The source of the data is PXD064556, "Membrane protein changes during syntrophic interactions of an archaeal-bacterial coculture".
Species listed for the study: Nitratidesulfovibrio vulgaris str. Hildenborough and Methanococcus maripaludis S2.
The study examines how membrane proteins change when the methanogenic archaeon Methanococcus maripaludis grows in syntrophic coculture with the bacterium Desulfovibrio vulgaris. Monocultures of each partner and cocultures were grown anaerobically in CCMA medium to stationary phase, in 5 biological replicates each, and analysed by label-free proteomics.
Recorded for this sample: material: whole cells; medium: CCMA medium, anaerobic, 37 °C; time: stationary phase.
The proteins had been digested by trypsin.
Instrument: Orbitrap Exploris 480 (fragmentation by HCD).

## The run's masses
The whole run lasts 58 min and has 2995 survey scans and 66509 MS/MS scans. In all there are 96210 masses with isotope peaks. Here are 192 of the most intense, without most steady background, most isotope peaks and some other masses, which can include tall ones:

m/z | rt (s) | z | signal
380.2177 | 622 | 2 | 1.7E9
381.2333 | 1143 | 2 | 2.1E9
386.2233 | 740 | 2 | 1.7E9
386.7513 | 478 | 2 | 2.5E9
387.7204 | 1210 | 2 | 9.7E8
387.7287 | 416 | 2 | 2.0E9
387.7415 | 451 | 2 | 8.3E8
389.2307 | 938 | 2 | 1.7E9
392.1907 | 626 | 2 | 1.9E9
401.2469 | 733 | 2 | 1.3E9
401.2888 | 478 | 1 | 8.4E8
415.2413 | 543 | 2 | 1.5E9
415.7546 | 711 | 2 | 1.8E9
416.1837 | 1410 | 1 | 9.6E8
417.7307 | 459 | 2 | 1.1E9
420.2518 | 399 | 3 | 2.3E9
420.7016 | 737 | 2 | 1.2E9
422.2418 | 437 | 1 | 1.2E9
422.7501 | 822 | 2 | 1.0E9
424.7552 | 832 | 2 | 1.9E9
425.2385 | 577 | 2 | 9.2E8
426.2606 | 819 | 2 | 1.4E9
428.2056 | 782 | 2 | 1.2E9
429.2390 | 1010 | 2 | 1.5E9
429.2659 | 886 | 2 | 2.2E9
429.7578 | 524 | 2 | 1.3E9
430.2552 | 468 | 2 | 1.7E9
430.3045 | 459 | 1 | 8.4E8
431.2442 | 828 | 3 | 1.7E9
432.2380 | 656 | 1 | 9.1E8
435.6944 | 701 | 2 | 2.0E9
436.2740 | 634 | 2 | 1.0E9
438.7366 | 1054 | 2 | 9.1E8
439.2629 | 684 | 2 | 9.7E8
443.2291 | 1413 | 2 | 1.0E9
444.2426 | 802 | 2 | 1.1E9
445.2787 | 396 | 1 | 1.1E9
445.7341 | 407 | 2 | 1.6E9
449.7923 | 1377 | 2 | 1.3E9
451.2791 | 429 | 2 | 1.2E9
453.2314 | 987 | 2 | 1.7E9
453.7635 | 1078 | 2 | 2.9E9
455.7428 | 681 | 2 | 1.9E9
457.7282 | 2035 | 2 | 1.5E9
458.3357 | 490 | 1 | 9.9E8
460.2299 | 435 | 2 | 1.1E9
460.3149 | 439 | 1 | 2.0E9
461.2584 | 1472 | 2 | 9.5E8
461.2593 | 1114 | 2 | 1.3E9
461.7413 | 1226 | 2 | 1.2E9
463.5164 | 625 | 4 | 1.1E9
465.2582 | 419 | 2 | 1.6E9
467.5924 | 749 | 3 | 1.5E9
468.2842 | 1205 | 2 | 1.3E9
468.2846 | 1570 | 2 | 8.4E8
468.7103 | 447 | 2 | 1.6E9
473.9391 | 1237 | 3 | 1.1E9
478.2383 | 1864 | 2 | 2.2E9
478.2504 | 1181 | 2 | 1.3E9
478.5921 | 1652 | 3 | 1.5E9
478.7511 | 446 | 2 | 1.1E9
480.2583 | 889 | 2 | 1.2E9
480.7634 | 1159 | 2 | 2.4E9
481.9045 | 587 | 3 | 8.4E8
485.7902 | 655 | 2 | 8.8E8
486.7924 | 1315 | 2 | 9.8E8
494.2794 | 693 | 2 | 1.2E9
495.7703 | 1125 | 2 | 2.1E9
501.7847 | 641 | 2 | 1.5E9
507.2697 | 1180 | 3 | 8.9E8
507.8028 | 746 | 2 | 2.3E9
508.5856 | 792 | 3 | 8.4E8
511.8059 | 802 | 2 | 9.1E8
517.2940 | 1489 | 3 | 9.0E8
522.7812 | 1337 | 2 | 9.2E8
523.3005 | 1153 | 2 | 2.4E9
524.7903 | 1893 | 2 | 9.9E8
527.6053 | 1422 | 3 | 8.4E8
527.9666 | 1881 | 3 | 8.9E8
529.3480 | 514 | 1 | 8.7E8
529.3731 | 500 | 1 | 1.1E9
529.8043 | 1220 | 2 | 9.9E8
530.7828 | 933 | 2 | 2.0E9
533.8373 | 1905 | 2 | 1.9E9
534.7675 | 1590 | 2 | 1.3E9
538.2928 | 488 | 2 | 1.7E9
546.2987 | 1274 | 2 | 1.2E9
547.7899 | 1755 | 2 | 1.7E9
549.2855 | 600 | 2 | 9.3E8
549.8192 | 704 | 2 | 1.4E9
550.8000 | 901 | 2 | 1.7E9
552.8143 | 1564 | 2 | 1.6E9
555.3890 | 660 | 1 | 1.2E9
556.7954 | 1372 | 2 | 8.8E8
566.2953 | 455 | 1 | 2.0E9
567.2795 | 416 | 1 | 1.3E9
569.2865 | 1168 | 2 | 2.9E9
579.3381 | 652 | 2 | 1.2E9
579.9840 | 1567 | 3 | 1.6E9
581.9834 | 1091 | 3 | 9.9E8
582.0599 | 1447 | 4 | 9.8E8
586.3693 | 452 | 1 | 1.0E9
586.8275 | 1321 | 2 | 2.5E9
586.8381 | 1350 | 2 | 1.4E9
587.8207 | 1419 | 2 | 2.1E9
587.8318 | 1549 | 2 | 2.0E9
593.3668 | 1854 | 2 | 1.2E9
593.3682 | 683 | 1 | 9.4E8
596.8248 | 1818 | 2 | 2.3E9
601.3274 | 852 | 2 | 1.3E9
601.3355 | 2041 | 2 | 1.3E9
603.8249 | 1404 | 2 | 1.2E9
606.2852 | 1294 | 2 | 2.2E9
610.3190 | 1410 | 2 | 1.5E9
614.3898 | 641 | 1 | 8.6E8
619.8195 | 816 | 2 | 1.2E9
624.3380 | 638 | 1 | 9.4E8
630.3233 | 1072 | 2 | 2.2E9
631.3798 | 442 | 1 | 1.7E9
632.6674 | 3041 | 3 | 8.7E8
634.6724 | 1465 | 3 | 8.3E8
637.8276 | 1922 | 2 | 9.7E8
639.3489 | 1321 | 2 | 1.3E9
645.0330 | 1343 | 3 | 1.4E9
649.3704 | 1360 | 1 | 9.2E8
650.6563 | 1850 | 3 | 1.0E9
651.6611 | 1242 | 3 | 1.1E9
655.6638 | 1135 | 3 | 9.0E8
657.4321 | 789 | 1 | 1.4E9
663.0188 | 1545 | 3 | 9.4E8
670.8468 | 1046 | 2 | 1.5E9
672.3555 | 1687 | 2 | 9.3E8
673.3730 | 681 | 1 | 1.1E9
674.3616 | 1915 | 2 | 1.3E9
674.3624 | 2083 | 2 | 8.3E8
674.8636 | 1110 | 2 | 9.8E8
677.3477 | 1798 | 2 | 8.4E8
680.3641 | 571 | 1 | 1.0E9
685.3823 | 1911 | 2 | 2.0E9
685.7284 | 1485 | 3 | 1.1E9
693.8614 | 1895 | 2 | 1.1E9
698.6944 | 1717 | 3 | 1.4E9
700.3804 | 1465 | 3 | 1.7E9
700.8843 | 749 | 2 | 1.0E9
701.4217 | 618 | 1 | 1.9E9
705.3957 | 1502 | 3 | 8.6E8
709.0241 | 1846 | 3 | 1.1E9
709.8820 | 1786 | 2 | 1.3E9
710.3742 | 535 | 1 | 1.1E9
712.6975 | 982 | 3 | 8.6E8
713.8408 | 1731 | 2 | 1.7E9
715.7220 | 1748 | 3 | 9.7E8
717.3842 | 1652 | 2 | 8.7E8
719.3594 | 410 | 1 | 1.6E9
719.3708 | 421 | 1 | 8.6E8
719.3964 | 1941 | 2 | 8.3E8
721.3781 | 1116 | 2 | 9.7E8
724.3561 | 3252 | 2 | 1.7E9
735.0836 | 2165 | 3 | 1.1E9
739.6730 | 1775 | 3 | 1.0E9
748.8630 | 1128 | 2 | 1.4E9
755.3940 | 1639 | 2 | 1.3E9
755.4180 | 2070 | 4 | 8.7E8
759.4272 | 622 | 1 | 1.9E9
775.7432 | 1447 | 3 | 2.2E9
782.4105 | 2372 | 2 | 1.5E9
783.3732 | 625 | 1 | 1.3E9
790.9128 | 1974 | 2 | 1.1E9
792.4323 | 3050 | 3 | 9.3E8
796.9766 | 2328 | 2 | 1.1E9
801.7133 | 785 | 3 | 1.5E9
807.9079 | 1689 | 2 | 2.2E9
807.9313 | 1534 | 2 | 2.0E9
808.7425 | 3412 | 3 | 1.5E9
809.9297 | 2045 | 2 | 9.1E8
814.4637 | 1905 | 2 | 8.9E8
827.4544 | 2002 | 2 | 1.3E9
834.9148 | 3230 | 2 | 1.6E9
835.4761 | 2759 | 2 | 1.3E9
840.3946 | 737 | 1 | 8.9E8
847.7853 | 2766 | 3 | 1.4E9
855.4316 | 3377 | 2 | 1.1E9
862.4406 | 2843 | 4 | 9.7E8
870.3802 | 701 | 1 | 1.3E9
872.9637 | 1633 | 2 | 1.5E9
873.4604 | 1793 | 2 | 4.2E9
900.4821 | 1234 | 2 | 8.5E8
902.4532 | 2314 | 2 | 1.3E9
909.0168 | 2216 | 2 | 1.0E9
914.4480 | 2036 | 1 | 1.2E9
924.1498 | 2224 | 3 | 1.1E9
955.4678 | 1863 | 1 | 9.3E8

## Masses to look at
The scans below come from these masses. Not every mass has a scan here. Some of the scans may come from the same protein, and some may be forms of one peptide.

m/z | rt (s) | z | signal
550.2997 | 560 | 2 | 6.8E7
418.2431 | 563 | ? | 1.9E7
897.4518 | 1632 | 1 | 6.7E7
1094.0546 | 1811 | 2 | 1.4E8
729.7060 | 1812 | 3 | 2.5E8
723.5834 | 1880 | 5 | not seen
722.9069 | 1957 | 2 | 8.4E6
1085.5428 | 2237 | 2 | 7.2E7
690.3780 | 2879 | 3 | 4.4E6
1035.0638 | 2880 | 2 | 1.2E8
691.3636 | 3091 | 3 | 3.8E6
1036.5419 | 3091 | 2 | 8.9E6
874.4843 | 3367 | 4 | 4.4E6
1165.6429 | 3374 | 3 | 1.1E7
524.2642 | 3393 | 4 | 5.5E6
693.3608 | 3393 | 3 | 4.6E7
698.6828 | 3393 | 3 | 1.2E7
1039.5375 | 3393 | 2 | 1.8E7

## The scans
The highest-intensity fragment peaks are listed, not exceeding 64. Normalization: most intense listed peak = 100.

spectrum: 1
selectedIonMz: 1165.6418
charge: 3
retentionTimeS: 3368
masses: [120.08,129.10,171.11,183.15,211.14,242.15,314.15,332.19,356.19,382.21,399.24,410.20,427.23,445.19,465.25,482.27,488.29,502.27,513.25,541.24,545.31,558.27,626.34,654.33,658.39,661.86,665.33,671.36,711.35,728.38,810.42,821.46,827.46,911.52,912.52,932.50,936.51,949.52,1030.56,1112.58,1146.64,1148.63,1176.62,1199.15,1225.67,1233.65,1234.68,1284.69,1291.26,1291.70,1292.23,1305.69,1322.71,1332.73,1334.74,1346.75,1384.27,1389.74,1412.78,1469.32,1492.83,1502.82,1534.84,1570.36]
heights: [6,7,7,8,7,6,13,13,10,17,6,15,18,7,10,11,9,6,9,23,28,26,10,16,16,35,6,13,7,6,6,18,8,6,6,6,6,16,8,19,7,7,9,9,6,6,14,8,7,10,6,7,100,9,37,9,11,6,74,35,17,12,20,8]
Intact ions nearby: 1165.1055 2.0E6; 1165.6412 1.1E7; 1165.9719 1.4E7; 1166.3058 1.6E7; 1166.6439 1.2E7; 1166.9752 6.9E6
Peptide candidates: {"LGANAMLGVSLATARAASSFLGLPLYQYLGGVNAK": 0.99}
From: Enolase (eno, Q72F92, Nitratidesulfovibrio vulgaris)
Fragment annotation:
1322.71 y12
1412.78 y28^2
1334.74 y26^2
1469.32 y29^2
661.86 y12^2
545.31 y6
558.27 b6
541.24 b6-NH3
1534.84 y30^2
1112.58 y10
427.23 b5
821.46 y8
1492.83 y14
658.39 y7
654.33 b7-NH3
949.52 y9
410.20 b5-NH3
1234.68 y24^2
314.15 internal GANA
332.19 y3
671.36 b7
1384.27 y27^2
356.19 b4
1199.15 y23^2
488.29 y5
827.46 b9
1030.56 b22^2
183.15 internal LP-CO
1570.36 y31^2
711.35 b8-NH3
129.10 y1-H2O
1148.63 y22^2
171.11 b2
211.14 internal LP
1305.69 y12-NH3
242.15 b3
1225.67 y11
502.27 internal PLYQ
932.50 y9-NH3
728.38 b8
810.42 b9-NH3
120.08 imm(F)
936.51 b20-H2O^2
911.52 y17-H2O^2

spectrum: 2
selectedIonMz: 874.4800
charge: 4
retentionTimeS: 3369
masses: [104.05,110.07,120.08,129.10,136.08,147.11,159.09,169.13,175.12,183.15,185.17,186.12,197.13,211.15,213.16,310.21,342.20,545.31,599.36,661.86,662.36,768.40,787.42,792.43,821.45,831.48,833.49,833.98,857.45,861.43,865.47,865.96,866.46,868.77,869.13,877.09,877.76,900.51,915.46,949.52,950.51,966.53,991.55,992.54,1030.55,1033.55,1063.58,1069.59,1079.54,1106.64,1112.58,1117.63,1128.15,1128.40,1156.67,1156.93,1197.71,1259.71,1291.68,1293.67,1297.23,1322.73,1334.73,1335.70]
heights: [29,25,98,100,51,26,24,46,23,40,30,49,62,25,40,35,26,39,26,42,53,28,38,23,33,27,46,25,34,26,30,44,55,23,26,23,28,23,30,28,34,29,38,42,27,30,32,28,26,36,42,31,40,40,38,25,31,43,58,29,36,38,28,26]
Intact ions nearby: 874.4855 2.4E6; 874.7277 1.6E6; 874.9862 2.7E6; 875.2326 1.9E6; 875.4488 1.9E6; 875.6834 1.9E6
The same neutral mass as scan 1, in a different charge state and at about the same time. Shared peaks include scan 1's b22^2, y6, y8, y9, y10, y12, y12^2 and y26^2.
Peptide candidates: {"LGANAMLGVSLATARAASSFLGLPLYQYLGGVNAK": 0.60}
From: Enolase (eno, Q72F92, Nitratidesulfovibrio vulgaris), if the peptide is right
Fragment annotation:
129.10 y1-H2O
120.08 imm(F)
662.36 y12^2 13C
136.08 imm(Y)
661.86 y12^2
1112.58 y10
545.31 y6
1322.73 y12
821.45 y8
104.05 imm(M)
949.52 y9
1334.73 y26^2
1030.55 b22^2
147.11 y1

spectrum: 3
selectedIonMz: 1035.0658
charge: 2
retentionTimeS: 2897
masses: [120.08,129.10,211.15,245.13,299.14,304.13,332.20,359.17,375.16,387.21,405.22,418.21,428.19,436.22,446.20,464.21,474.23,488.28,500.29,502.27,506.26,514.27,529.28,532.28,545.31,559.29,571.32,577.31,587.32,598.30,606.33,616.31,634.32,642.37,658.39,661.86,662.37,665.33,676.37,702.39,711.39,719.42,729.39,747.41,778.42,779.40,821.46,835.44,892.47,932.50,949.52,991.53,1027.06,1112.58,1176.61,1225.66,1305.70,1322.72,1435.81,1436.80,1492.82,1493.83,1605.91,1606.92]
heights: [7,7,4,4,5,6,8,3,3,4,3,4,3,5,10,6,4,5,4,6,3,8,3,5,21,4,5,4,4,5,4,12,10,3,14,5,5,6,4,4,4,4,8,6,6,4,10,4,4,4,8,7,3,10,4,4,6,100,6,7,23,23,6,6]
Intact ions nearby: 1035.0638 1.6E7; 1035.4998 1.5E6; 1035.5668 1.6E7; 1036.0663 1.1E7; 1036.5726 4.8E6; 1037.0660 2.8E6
Against scan 1, this peptide measures about 1425.79 Da lighter. Shared peaks include scan 1's y7, y8, y9, y10, y11, y12, y12^2 and y14.
Peptide candidates: {"AASSFLGLPLYQYLGGVNAK": 0.99}
From: Enolase (eno, Q72F92, Nitratidesulfovibrio vulgaris)
Fragment annotation:
1322.72 y12
1493.83 y14 13C
1492.82 y14
545.31 y6
658.39 y7
616.31 b7-H2O
821.46 y8
634.32 b7
1112.58 y10
446.20 b5-H2O
949.52 y9
729.39 b8-H2O
332.20 y3
129.10 y1-H2O
120.08 imm(F)
1606.92 y15 13C
502.27 internal PLYQ
665.33 internal PLYQY
747.41 b8
1305.70 y12-NH3
1435.81 y13
778.42 internal PLYQYL
1605.91 y15
464.21 b5
488.28 y5
436.22 a5
299.14 b4-H2O
661.86 y12^2
932.50 y9-NH3
559.29 b6-H2O
211.15 internal LP
606.33 a7
577.31 b6
1225.66 y11
405.22 internal LYQ

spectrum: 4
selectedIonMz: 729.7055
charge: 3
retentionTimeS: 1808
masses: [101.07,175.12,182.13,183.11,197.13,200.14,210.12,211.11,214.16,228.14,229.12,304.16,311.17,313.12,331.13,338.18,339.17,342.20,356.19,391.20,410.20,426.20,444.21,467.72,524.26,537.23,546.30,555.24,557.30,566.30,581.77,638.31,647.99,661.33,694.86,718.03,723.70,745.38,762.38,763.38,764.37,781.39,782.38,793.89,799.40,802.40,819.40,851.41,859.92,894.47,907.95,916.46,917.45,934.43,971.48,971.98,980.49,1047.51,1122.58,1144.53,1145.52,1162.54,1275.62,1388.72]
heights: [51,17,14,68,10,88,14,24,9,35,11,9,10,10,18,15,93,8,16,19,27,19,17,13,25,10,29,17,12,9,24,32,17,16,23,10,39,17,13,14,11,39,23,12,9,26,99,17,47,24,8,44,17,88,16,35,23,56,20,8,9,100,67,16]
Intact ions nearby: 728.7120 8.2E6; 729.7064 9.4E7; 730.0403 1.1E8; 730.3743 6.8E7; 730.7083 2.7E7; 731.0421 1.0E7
Peptide candidates: {"QVQLDNTLLDLDGTDNKER": 0.99}
From: Enolase (eno, Q72F92, Nitratidesulfovibrio vulgaris)
Fragment annotation:
1162.54 y10
819.40 y7
339.17 b3-NH3
934.43 y8
200.14 a2
1275.62 y11
1047.51 y9
101.07 a1
859.92 y15^2
916.46 y16^2
781.39 b7-H2O
723.70 parent-H2O^3
228.14 b2
971.98 y17-NH3^2
638.31 y11^2
546.30 y4
410.20 y7^2
802.40 y14^2
524.26 y9^2
211.11 b2-NH3
581.77 y10^2
894.47 b8-H2O
980.49 y17^2
694.86 y12^2
1122.58 b10-H2O
331.13 internal DNT
175.12 y1
851.41 y15-NH3^2
745.38 y13^2
444.21 internal LDNT
971.48 y17-H2O^2
661.33 y5
1388.72 y12
356.19 b3
338.18 b3-H2O
210.12 b2-H2O
762.38 y6
467.72 y8^2
793.89 y14-NH3^2
229.12 internal LD
313.12 internal DNT-H2O
1145.52 y10-NH3
799.40 b7
304.16 y2
566.30 b5-H2O
342.20 internal LLD
1144.53 y10-H2O
907.95 y16-NH3^2

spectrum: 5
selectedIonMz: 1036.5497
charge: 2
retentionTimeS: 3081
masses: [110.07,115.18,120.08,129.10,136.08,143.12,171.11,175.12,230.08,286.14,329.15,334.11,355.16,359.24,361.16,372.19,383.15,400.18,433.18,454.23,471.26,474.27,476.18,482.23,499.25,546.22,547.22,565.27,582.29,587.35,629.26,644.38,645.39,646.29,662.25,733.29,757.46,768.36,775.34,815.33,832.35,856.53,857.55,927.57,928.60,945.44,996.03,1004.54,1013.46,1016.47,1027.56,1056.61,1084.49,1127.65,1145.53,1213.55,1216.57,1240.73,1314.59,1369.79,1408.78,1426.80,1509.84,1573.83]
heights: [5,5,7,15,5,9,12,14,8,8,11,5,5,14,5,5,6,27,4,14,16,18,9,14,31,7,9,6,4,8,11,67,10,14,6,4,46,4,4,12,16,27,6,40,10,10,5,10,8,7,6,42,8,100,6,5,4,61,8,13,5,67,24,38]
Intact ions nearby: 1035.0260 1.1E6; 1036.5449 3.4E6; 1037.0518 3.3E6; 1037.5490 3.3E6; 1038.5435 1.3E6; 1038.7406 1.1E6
Peptide candidates: {"AVDNVM(+15.99)GEIAEAVIGLDALR": 0.99}
From: Enolase (eno, Q72F92, Nitratidesulfovibrio vulgaris)
Fragment annotation:
1127.65 y11
1426.80 y14
644.38 y6
1240.73 y12
757.46 y7
1056.61 y10
927.57 y9
1573.83 y15
499.25 b5
856.53 y8
400.18 b4
1509.84 y15-CH4SO
474.27 y4
471.26 a5
832.35 b8
359.24 y3
482.23 b5-NH3
646.29 b6
175.12 y1
1369.79 y13
171.11 b2
815.33 b8-NH3
329.15 internal VDN
629.26 b6-NH3
1004.54 parent-CH4SO^2
945.44 b9
476.18 internal DNVM(+15.99)
143.12 a2
230.08 internal DN
286.14 b3
587.35 y5
1016.47 b10
383.15 b4-NH3
1145.53 b11
1408.78 y14-H2O
334.11 internal M(+15.99)GE
361.16 internal NVM(+15.99)
372.19 a4
433.18 internal VM(+15.99)GE
582.29 b6-CH4SO
1216.57 b12

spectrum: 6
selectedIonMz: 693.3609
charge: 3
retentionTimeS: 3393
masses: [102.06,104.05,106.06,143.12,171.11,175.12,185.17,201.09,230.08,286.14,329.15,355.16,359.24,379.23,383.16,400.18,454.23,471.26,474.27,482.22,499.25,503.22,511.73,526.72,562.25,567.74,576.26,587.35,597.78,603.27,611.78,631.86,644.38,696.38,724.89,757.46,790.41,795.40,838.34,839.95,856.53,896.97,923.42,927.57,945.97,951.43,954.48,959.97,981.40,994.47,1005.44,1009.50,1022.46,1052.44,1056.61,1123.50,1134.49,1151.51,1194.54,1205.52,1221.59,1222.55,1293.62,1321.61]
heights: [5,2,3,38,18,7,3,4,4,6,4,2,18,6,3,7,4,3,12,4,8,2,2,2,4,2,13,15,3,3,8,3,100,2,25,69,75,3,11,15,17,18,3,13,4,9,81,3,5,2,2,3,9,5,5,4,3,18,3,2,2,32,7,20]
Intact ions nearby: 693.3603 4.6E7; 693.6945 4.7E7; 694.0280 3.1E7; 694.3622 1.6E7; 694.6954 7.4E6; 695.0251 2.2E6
Compared with scan 5, the neutral mass is about 5.98 Da heavier. Recurring here: that scan's y3, y4, y5, y6, y7, y8, y9 and y10. Moved by the same mass: that scan's b8 to 838.34, b9 to 951.43, b10 to 1022.46, b11 to 1151.51, b12 to 1222.55.
Peptide candidates: {"AVDNVMGEIAEAVIGLDALR with a sodium ion in place of a proton (+21.982 Da) (unlocalised)": 0.90}
From: Enolase (eno, Q72F92, Nitratidesulfovibrio vulgaris)
Fragment annotation:
644.38 y6
954.48 y18^2
790.41 y15^2
757.46 y7
143.12 a2
1222.55 b12
724.89 y14^2
1321.61 b13
896.97 y17^2
359.24 y3
1151.51 b11
171.11 b2
856.53 y8
839.95 y16^2
587.35 y5
927.57 y9
474.27 y4
838.34 b8
951.43 b9
1022.46 b10
499.25 b5
400.18 b4
1293.62 a13
175.12 y1
286.14 b3
379.23 y7^2
1056.61 y10
102.06 imm(E)
329.15 internal VDN
945.97 y18-NH3^2
230.08 internal DN
201.09 internal AE
482.22 b5-NH3
471.26 a5
383.16 b4-NH3
104.05 imm(M)
1205.52 b12-NH3
994.47 a10
696.38 y13^2
1005.44 b10-NH3

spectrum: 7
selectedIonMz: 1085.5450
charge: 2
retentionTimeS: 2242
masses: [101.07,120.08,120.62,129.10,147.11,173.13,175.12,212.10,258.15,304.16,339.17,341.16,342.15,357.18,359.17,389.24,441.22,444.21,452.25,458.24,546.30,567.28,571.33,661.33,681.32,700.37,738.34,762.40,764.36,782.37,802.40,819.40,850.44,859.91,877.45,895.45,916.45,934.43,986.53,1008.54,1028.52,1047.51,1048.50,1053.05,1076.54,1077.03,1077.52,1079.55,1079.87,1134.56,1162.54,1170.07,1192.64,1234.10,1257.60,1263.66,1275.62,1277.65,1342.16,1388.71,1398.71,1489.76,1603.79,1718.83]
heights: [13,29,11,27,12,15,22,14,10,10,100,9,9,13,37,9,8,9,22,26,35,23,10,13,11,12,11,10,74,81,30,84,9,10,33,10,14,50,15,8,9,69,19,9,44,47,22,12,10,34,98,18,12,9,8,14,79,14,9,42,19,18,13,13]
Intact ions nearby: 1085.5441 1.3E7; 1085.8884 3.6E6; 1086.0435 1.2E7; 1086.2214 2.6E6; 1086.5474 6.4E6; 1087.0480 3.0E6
Relative to scan 4, this peptide measures about 17.02 Da lighter. Recurring here: scan 4's y7, y8, y9, y10, y11, y12, y14^2 and y15^2. Shifted by that mass: scan 4's b3 to 339.17, b7 to 782.37.
Peptide candidates: {"(-17.03)-QVQLDNTLLDLDGTDNKER": 0.99}
From: Enolase (eno, Q72F92, Nitratidesulfovibrio vulgaris)
Fragment annotation:
339.17 b3
1162.54 y10
819.40 y7
782.37 b7
1275.62 y11
764.36 b7-H2O
1047.51 y9
934.43 y8
1077.03 parent-NH3^2
1076.54 parent-H2O^2
1388.71 y12
546.30 y4
877.45 b8-H2O
802.40 y14^2
567.28 b5
452.25 b4
175.12 y1
1489.76 y13
1603.79 y14
101.07 imm(Q)
661.33 y5
357.18 internal QLD
1718.83 y15
681.32 b6
304.16 y2
895.45 b8
258.15 internal KE
859.91 y15^2
444.21 internal LDNT
1008.54 b9

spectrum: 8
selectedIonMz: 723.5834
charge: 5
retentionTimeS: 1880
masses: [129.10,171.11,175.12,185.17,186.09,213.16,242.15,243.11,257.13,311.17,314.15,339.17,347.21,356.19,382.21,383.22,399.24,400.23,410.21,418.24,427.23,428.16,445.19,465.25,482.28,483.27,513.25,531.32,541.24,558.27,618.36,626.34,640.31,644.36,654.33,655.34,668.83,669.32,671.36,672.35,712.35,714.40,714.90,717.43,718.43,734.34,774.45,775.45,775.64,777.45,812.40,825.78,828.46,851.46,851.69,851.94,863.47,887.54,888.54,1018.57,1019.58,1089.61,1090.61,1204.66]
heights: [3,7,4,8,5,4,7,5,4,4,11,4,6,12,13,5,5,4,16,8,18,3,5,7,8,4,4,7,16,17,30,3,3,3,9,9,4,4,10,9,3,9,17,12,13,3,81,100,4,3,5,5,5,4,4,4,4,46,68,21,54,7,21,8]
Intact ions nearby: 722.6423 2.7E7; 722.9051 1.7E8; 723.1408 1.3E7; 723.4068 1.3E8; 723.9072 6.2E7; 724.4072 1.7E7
Peptide candidates: {"QVQLDNTLLDLDGTDNKERLGANAMLGVSLATAR with an M+1 precursor": 0.65, "QVQLDN(+0.98)TLLDLDGTDNKERLGANAMLGVSLATAR": 0.10, "QVQLDNTLLDLDGTDN(+0.98)KERLGANAMLGVSLATAR": 0.10, "QVQLDNTLLDLDGTDNKERLGAN(+0.98)AMLGVSLATAR": 0.05}
A deamidated peptide is hard to tell from a heavier isotope of the unmodified one.
From: Enolase (eno, Q72F92, Nitratidesulfovibrio vulgaris)
Fragment annotation under the best match:
775.45 y8 13C
774.45 y8
888.54 y9 13C
1019.58 y10 13C
887.54 y9
618.36 y6
1090.61 y11 13C
1018.57 y10
718.43 y7 13C
717.43 y7
356.19 b3
314.15 internal GANA
418.24 y4
242.15 internal LGA
531.32 y5
1089.61 y11
347.21 y3
399.24 internal ERL
243.11 internal GAN
339.17 b3-NH3
400.23 y4-H2O
175.12 y1
257.13 internal ANA

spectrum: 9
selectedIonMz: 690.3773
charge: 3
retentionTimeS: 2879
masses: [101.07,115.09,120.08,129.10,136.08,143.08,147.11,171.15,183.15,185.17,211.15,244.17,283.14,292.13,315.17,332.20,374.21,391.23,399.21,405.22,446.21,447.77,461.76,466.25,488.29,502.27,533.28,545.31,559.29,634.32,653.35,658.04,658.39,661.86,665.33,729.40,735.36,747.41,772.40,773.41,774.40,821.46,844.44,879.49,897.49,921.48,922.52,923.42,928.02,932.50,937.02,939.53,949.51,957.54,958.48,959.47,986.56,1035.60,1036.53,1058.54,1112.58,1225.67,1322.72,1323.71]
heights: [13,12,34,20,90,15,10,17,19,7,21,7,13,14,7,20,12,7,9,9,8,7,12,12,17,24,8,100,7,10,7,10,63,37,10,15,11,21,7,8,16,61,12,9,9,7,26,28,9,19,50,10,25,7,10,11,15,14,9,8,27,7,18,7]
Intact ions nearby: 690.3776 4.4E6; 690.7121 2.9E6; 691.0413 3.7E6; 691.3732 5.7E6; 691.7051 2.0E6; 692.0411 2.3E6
The same neutral mass as scan 3, at another charge and at about the same time. Shared peaks include that scan's y6, y7, y8, y9, y10, y11, y12 and y12^2.
Peptide candidates: {"AASSFLGLPLYQYLGGVNAK": 0.99}
From: Enolase (eno, Q72F92, Nitratidesulfovibrio vulgaris)
Fragment annotation:
545.31 y6
136.08 imm(Y)
658.39 y7
821.46 y8
661.86 y12^2
120.08 imm(F)
1112.58 y10
949.51 y9
502.27 internal PLYQ
747.41 b8
129.10 y1-H2O
332.20 y3
932.50 y9-NH3
1322.72 y12
488.29 y5
729.40 b8-H2O
143.08 b2
292.13 internal YQ
101.07 imm(Q)
374.21 internal PLY
115.09 a2
147.11 y1
634.32 b7
665.33 internal PLYQY
939.53 b10-H2O
446.21 b5-H2O
957.54 b10
1225.67 y11
653.35 y12-NH3^2
315.17 y3-NH3
559.29 b6-H2O
Probably mixed in: LPVIHYAQLLGMAMGMTPK [z=3] - b2 211.15, y2 244.17, y5 533.28, y7 735.36, b8 922.52, y9 923.42, b9 1035.60

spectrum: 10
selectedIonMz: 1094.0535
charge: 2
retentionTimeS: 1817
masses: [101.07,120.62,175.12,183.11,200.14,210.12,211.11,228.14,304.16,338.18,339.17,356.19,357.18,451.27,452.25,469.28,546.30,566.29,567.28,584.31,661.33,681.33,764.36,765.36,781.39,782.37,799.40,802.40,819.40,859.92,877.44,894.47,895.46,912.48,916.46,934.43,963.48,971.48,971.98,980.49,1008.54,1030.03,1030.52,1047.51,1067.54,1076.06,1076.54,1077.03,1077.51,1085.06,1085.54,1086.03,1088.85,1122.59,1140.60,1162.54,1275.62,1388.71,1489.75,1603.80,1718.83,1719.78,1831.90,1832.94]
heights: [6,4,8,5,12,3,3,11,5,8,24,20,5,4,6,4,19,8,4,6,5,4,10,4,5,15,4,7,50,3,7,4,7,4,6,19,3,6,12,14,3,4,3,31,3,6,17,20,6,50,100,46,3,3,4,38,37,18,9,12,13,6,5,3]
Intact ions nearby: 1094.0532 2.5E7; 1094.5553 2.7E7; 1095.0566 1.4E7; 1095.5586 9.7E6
The same neutral mass as scan 4, in a different charge state and at about the same time. Recurring here: scan 4's y9, y10, y11, y12, y14^2, y15^2, y16^2 and y17^2.
Peptide candidates: {"QVQLDNTLLDLDGTDNKER": 0.99}
From: Enolase (eno, Q72F92, Nitratidesulfovibrio vulgaris)
Fragment annotation:
1085.54 parent-NH3^2
819.40 y7
1162.54 y10
1275.62 y11
1047.51 y9
339.17 b3-NH3
356.19 b3
934.43 y8
546.30 y4
1388.71 y12
782.37 b7-NH3
980.49 y17^2
1718.83 y15
971.98 y17-NH3^2
1603.80 y14
200.14 a2
228.14 b2
1489.75 y13
175.12 y1
566.29 b5-H2O
338.18 b3-H2O
895.46 b8-NH3
802.40 y14^2
971.48 y17-H2O^2
101.07 a1
584.31 b5
452.25 b4-NH3
916.46 y16^2
1831.90 y16
661.33 y5
357.18 internal QLD
781.39 b7-H2O
304.16 y2
567.28 b5-NH3
799.40 b7
894.47 b8-H2O
469.28 b4
1140.60 b10
912.48 b8
451.27 b4-H2O
1030.03 y18^2
1122.59 b10-H2O
859.92 y15^2
1008.54 b9-NH3
210.12 b2-H2O
211.11 b2-NH3

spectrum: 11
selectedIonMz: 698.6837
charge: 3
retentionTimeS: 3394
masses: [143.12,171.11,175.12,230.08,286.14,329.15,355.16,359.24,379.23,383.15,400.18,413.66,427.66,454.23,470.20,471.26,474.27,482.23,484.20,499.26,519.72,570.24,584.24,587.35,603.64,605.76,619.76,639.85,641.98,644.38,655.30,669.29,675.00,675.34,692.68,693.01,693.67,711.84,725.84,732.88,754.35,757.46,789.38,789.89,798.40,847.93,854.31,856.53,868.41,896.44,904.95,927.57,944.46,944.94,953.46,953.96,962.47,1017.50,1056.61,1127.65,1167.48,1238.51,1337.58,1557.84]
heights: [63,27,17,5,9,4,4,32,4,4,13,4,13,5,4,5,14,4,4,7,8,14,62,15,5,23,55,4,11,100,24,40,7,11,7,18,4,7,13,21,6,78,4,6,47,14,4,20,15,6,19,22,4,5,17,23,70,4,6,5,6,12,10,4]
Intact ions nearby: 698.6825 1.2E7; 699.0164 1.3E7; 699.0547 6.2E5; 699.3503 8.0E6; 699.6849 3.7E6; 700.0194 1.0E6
Compared with scan 6, the neutral mass is about 15.97 Da heavier. The peaks in common include scan 6's y4, y5, y6, y7, y7^2, y8, y9 and y10. Moved by the same mass, divided by the ion's charge: scan 6's b8 to 854.31, b11 to 1167.48, b12 to 1238.51, b13 to 1337.58, y14^2 to 732.88.
Peptide candidates: {"AVDNVMGEIAEAVIGLDALR, carrying a calcium ion in place of two protons (+37.947 Da) at an undetermined site": 0.90}
From: Enolase (eno, Q72F92, Nitratidesulfovibrio vulgaris)
Fragment annotation:
644.38 y6
757.46 y7
962.47 y18^2
143.12 a2
798.40 y15^2
359.24 y3
171.11 b2
953.96 y18-NH3^2
927.57 y9
732.88 y14^2
856.53 y8
904.95 y17^2
693.01 parent-NH3^3
175.12 y1
953.46 y18-H2O^2
587.35 y5
474.27 y4
847.93 y16^2
400.18 b4
1238.51 b12
675.34 y19^3 13C
641.98 y18^3
1337.58 b13
286.14 b3
692.68 parent-H2O^3
675.00 y19^3
896.44 y17-NH3^2
1167.48 b11
1056.61 y10
230.08 internal DN
1127.65 y11
603.64 y17^3
379.23 y7^2
329.15 internal VDN
854.31 b8
383.15 b4-NH3
482.23 b5-NH3

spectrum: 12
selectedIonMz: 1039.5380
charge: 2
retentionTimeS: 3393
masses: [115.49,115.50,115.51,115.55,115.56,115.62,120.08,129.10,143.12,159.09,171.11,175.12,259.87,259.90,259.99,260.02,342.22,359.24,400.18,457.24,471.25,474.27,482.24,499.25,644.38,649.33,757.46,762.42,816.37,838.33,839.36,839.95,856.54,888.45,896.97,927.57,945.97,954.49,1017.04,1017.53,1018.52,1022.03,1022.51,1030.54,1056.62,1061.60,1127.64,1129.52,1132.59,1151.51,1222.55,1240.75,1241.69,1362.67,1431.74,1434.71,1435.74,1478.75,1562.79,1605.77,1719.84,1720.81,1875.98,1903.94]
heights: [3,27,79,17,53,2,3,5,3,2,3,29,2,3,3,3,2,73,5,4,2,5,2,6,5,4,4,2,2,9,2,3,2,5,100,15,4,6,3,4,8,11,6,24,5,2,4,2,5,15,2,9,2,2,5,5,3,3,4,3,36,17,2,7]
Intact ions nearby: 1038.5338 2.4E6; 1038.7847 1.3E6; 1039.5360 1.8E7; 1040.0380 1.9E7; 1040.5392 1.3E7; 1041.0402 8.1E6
The same neutral mass as scan 6, at another charge and at about the same time. Recurring here: that scan's y6, y7, y8, y9, y10, y16^2, y17^2 and y18^2.
Peptide candidates: {"AVDNVMGEIAEAVIGLDALR plus a sodium ion in place of a proton (+21.982 Da), site not determined": 0.90}
From: Enolase (eno, Q72F92, Nitratidesulfovibrio vulgaris)
Fragment annotation:
896.97 y17^2
359.24 y3
1719.84 b17
175.12 y1
1030.54 parent-H2O^2
1151.51 b11
927.57 y9
1240.75 y12
838.33 b8
1903.94 b19
954.49 y18^2
499.25 b5
644.38 y6
888.45 y17-NH3^2
1434.71 b14
474.27 y4
400.18 b4
1431.74 y14-NH3
1056.62 y10
1127.64 y11
945.97 y18-NH3^2
457.24 y4-NH3
1562.79 y15-NH3
757.46 y7
839.95 y16^2
143.12 a2
171.11 b2
856.54 y8
1222.55 b12

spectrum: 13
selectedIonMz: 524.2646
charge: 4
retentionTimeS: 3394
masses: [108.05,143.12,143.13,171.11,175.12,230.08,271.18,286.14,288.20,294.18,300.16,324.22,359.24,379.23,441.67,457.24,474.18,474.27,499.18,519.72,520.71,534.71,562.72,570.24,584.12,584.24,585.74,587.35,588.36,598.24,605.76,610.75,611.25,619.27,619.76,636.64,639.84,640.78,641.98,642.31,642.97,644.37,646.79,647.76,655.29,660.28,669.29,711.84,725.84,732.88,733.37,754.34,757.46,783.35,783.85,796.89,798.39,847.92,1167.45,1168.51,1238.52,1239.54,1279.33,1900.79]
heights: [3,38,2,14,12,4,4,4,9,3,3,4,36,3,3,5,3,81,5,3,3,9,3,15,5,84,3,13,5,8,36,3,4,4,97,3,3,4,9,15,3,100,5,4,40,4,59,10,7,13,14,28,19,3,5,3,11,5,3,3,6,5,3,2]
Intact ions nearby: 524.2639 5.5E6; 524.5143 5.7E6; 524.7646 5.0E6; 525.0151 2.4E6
Same neutral mass as scan 11, in a different charge state and at about the same time. A modification may sit on another residue here, which would move the fragments between the two sites. Shared peaks include scan 11's y3, y4, y5, y6, y7, y7^2, y14^2 and y15^2.
Peptide candidates: {"AVDNVMGEIAEAVIGLDALR, carrying a calcium ion in place of two protons (+37.947 Da) at an undetermined site": 0.90}
From: Enolase (eno, Q72F92, Nitratidesulfovibrio vulgaris)
Fragment annotation:
644.37 y6
474.27 y4
143.12 a2
359.24 y3
757.46 y7
733.37 y14^2 13C
171.11 b2
587.35 y5
732.88 y14^2
175.12 y1
798.39 y15^2
288.20 y2
1238.52 b12
457.24 y4-NH3
286.14 b3
271.18 y2-NH3
230.08 internal DN
300.16 internal GEI
639.84 y12^2
294.18 y5^2
379.23 y7^2

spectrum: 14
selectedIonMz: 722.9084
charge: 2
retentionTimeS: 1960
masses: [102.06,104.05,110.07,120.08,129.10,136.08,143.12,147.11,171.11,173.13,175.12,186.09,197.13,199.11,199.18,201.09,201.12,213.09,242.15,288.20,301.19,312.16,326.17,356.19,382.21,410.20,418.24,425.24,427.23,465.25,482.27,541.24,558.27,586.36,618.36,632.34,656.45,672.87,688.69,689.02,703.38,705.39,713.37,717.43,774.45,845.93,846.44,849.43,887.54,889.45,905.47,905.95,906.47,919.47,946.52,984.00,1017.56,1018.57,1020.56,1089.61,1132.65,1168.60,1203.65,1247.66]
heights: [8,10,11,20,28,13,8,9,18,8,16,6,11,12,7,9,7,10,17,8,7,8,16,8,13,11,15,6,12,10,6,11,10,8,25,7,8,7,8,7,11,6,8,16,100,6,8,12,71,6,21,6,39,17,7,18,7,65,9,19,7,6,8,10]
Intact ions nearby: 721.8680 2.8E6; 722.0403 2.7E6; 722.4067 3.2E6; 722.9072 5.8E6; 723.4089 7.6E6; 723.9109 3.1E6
Against scan 1, this peptide measures about 2050.10 Da lighter. Shared peaks include scan 1's b2, b3, b4, b5 and b6.
Peptide candidates: {"LGANAMLGVSLATAR": 0.99}
From: Enolase (eno, Q72F92, Nitratidesulfovibrio vulgaris)
Fragment annotation:
774.45 y8
887.54 y9
1018.57 y10
618.36 y6
1089.61 y11
171.11 b2
242.15 b3
717.43 y7
175.12 y1
418.24 y4
427.23 b5
410.20 b5-NH3
541.24 b6-NH3
558.27 b6
104.05 imm(M)
1203.65 y12
143.12 a2
173.13 internal SL-CO
356.19 b4
201.12 internal SL
186.09 internal AN

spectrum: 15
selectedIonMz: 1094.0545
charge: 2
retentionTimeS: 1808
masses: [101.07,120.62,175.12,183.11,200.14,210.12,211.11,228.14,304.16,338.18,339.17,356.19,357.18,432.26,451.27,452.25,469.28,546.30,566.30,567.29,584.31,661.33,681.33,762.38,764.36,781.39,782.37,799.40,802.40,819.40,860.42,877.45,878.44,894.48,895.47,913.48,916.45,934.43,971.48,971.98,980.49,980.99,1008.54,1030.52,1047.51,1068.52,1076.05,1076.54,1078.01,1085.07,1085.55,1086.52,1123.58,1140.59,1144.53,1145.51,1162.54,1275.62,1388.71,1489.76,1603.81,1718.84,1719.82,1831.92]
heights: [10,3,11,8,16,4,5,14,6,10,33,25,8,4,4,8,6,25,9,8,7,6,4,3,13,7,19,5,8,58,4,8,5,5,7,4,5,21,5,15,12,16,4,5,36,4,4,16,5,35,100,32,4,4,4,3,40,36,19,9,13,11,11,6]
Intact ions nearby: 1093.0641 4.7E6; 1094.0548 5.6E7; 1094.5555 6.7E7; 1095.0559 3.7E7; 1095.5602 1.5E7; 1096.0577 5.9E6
The same neutral mass as scan 4, at another charge and at about the same time. Shared peaks include that scan's y8, y9, y10, y11, y12, y14^2, y16^2 and y17^2.
Peptide candidates: {"QVQLDNTLLDLDGTDNKER": 0.99}
From: Enolase (eno, Q72F92, Nitratidesulfovibrio vulgaris)
Fragment annotation:
1085.55 parent-NH3^2
819.40 y7
1162.54 y10
1275.62 y11
1047.51 y9
339.17 b3-NH3
356.19 b3
546.30 y4
934.43 y8
1388.71 y12
782.37 b7-NH3
200.14 a2
980.99 y17^2 13C
971.98 y17-NH3^2
228.14 b2
1603.81 y14
980.49 y17^2
175.12 y1
1718.84 y15
338.18 b3-H2O
101.07 a1
566.30 b5-H2O
1489.76 y13
452.25 b4-NH3
802.40 y14^2
357.18 internal QLD
584.31 b5
781.39 b7-H2O
304.16 y2
469.28 b4
1831.92 y16
661.33 y5
894.48 b8-H2O
799.40 b7
211.11 b2-NH3
916.45 y16^2
971.48 y17-H2O^2
1008.54 b9-NH3
451.27 b4-H2O
1123.58 b10-NH3
681.33 b6-NH3
210.12 b2-H2O
432.26 y3
1140.59 b10
1144.53 y10-H2O
1145.51 y10-NH3
762.38 y6

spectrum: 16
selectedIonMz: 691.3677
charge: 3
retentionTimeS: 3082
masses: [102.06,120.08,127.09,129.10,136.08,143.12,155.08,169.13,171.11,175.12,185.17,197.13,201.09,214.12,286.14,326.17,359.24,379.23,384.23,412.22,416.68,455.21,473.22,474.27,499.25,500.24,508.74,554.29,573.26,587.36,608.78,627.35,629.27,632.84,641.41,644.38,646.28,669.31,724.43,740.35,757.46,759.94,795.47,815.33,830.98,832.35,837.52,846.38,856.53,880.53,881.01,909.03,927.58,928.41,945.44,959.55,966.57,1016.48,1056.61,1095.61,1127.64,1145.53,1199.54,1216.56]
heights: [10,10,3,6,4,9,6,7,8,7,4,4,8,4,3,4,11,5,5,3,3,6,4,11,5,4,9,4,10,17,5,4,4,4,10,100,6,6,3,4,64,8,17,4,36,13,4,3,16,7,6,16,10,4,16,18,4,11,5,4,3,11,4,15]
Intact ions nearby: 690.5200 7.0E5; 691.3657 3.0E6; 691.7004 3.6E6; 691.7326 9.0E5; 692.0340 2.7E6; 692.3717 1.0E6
Same neutral mass as scan 5, in a different charge state and at about the same time. The peaks in common include that scan's y3, y4, y5, y6, y7, y8, y10 and y11.
Peptide candidates: {"AVDNVM(+15.99)GEIAEAVIGLDALR": 0.99}
From: Enolase (eno, Q72F92, Nitratidesulfovibrio vulgaris)
Fragment annotation:
644.38 y6
757.46 y7
587.36 y5
856.53 y8
945.44 b9
1216.56 b12
832.35 b8
1145.53 b11
474.27 y4
359.24 y3
1016.48 b10
102.06 imm(E)
143.12 a2
201.09 internal AE
171.11 b2
175.12 y1
1056.61 y10
499.25 b5
379.23 y7^2
1199.54 b12-NH3
928.41 b9-NH3
815.33 b8-NH3
214.12 internal NV
629.27 b6-NH3
627.35 y6-NH3
1127.64 y11
286.14 b3

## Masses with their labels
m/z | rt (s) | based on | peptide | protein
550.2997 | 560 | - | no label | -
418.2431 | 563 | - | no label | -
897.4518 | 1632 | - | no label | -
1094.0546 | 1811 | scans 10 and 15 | QVQLDNTLLDLDGTDNKER | eno
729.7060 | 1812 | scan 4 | QVQLDNTLLDLDGTDNKER | eno
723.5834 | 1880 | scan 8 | QVQLDNTLLDLDGTDNKERLGANAMLGVSLATAR with an M+1 precursor (uncertain) | eno
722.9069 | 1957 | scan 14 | LGANAMLGVSLATAR | eno
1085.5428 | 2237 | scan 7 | (-17.03)-QVQLDNTLLDLDGTDNKER | eno
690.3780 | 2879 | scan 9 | AASSFLGLPLYQYLGGVNAK | eno
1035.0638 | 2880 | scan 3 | AASSFLGLPLYQYLGGVNAK | eno
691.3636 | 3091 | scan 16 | AVDNVM(+15.99)GEIAEAVIGLDALR | eno
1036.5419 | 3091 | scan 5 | AVDNVM(+15.99)GEIAEAVIGLDALR | eno
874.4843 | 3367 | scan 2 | LGANAMLGVSLATARAASSFLGLPLYQYLGGVNAK (uncertain) | eno, if the peptide is right
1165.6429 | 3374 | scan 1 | LGANAMLGVSLATARAASSFLGLPLYQYLGGVNAK | eno
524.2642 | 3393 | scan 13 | AVDNVMGEIAEAVIGLDALR with a calcium ion in place of two protons (+37.947 Da); the site is not settled | eno
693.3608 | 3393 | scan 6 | AVDNVMGEIAEAVIGLDALR + a sodium ion in place of a proton (+21.982 Da) (site open) | eno
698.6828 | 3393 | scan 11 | AVDNVMGEIAEAVIGLDALR with a calcium ion in place of two protons (+37.947 Da) (unlocalised) | eno
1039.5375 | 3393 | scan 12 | AVDNVMGEIAEAVIGLDALR plus a sodium ion in place of a proton (+21.982 Da), site not determined | eno

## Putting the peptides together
- Scans 1, 3, 4, 5, 6, 7, 8, 9, 10, 11, 12, 13, 14, 15 and 16: 6 peptides of Enolase (eno, Q72F92, Nitratidesulfovibrio vulgaris). These scans cover residues 67-140 of its 437 residues. Scan 2 may belong here too.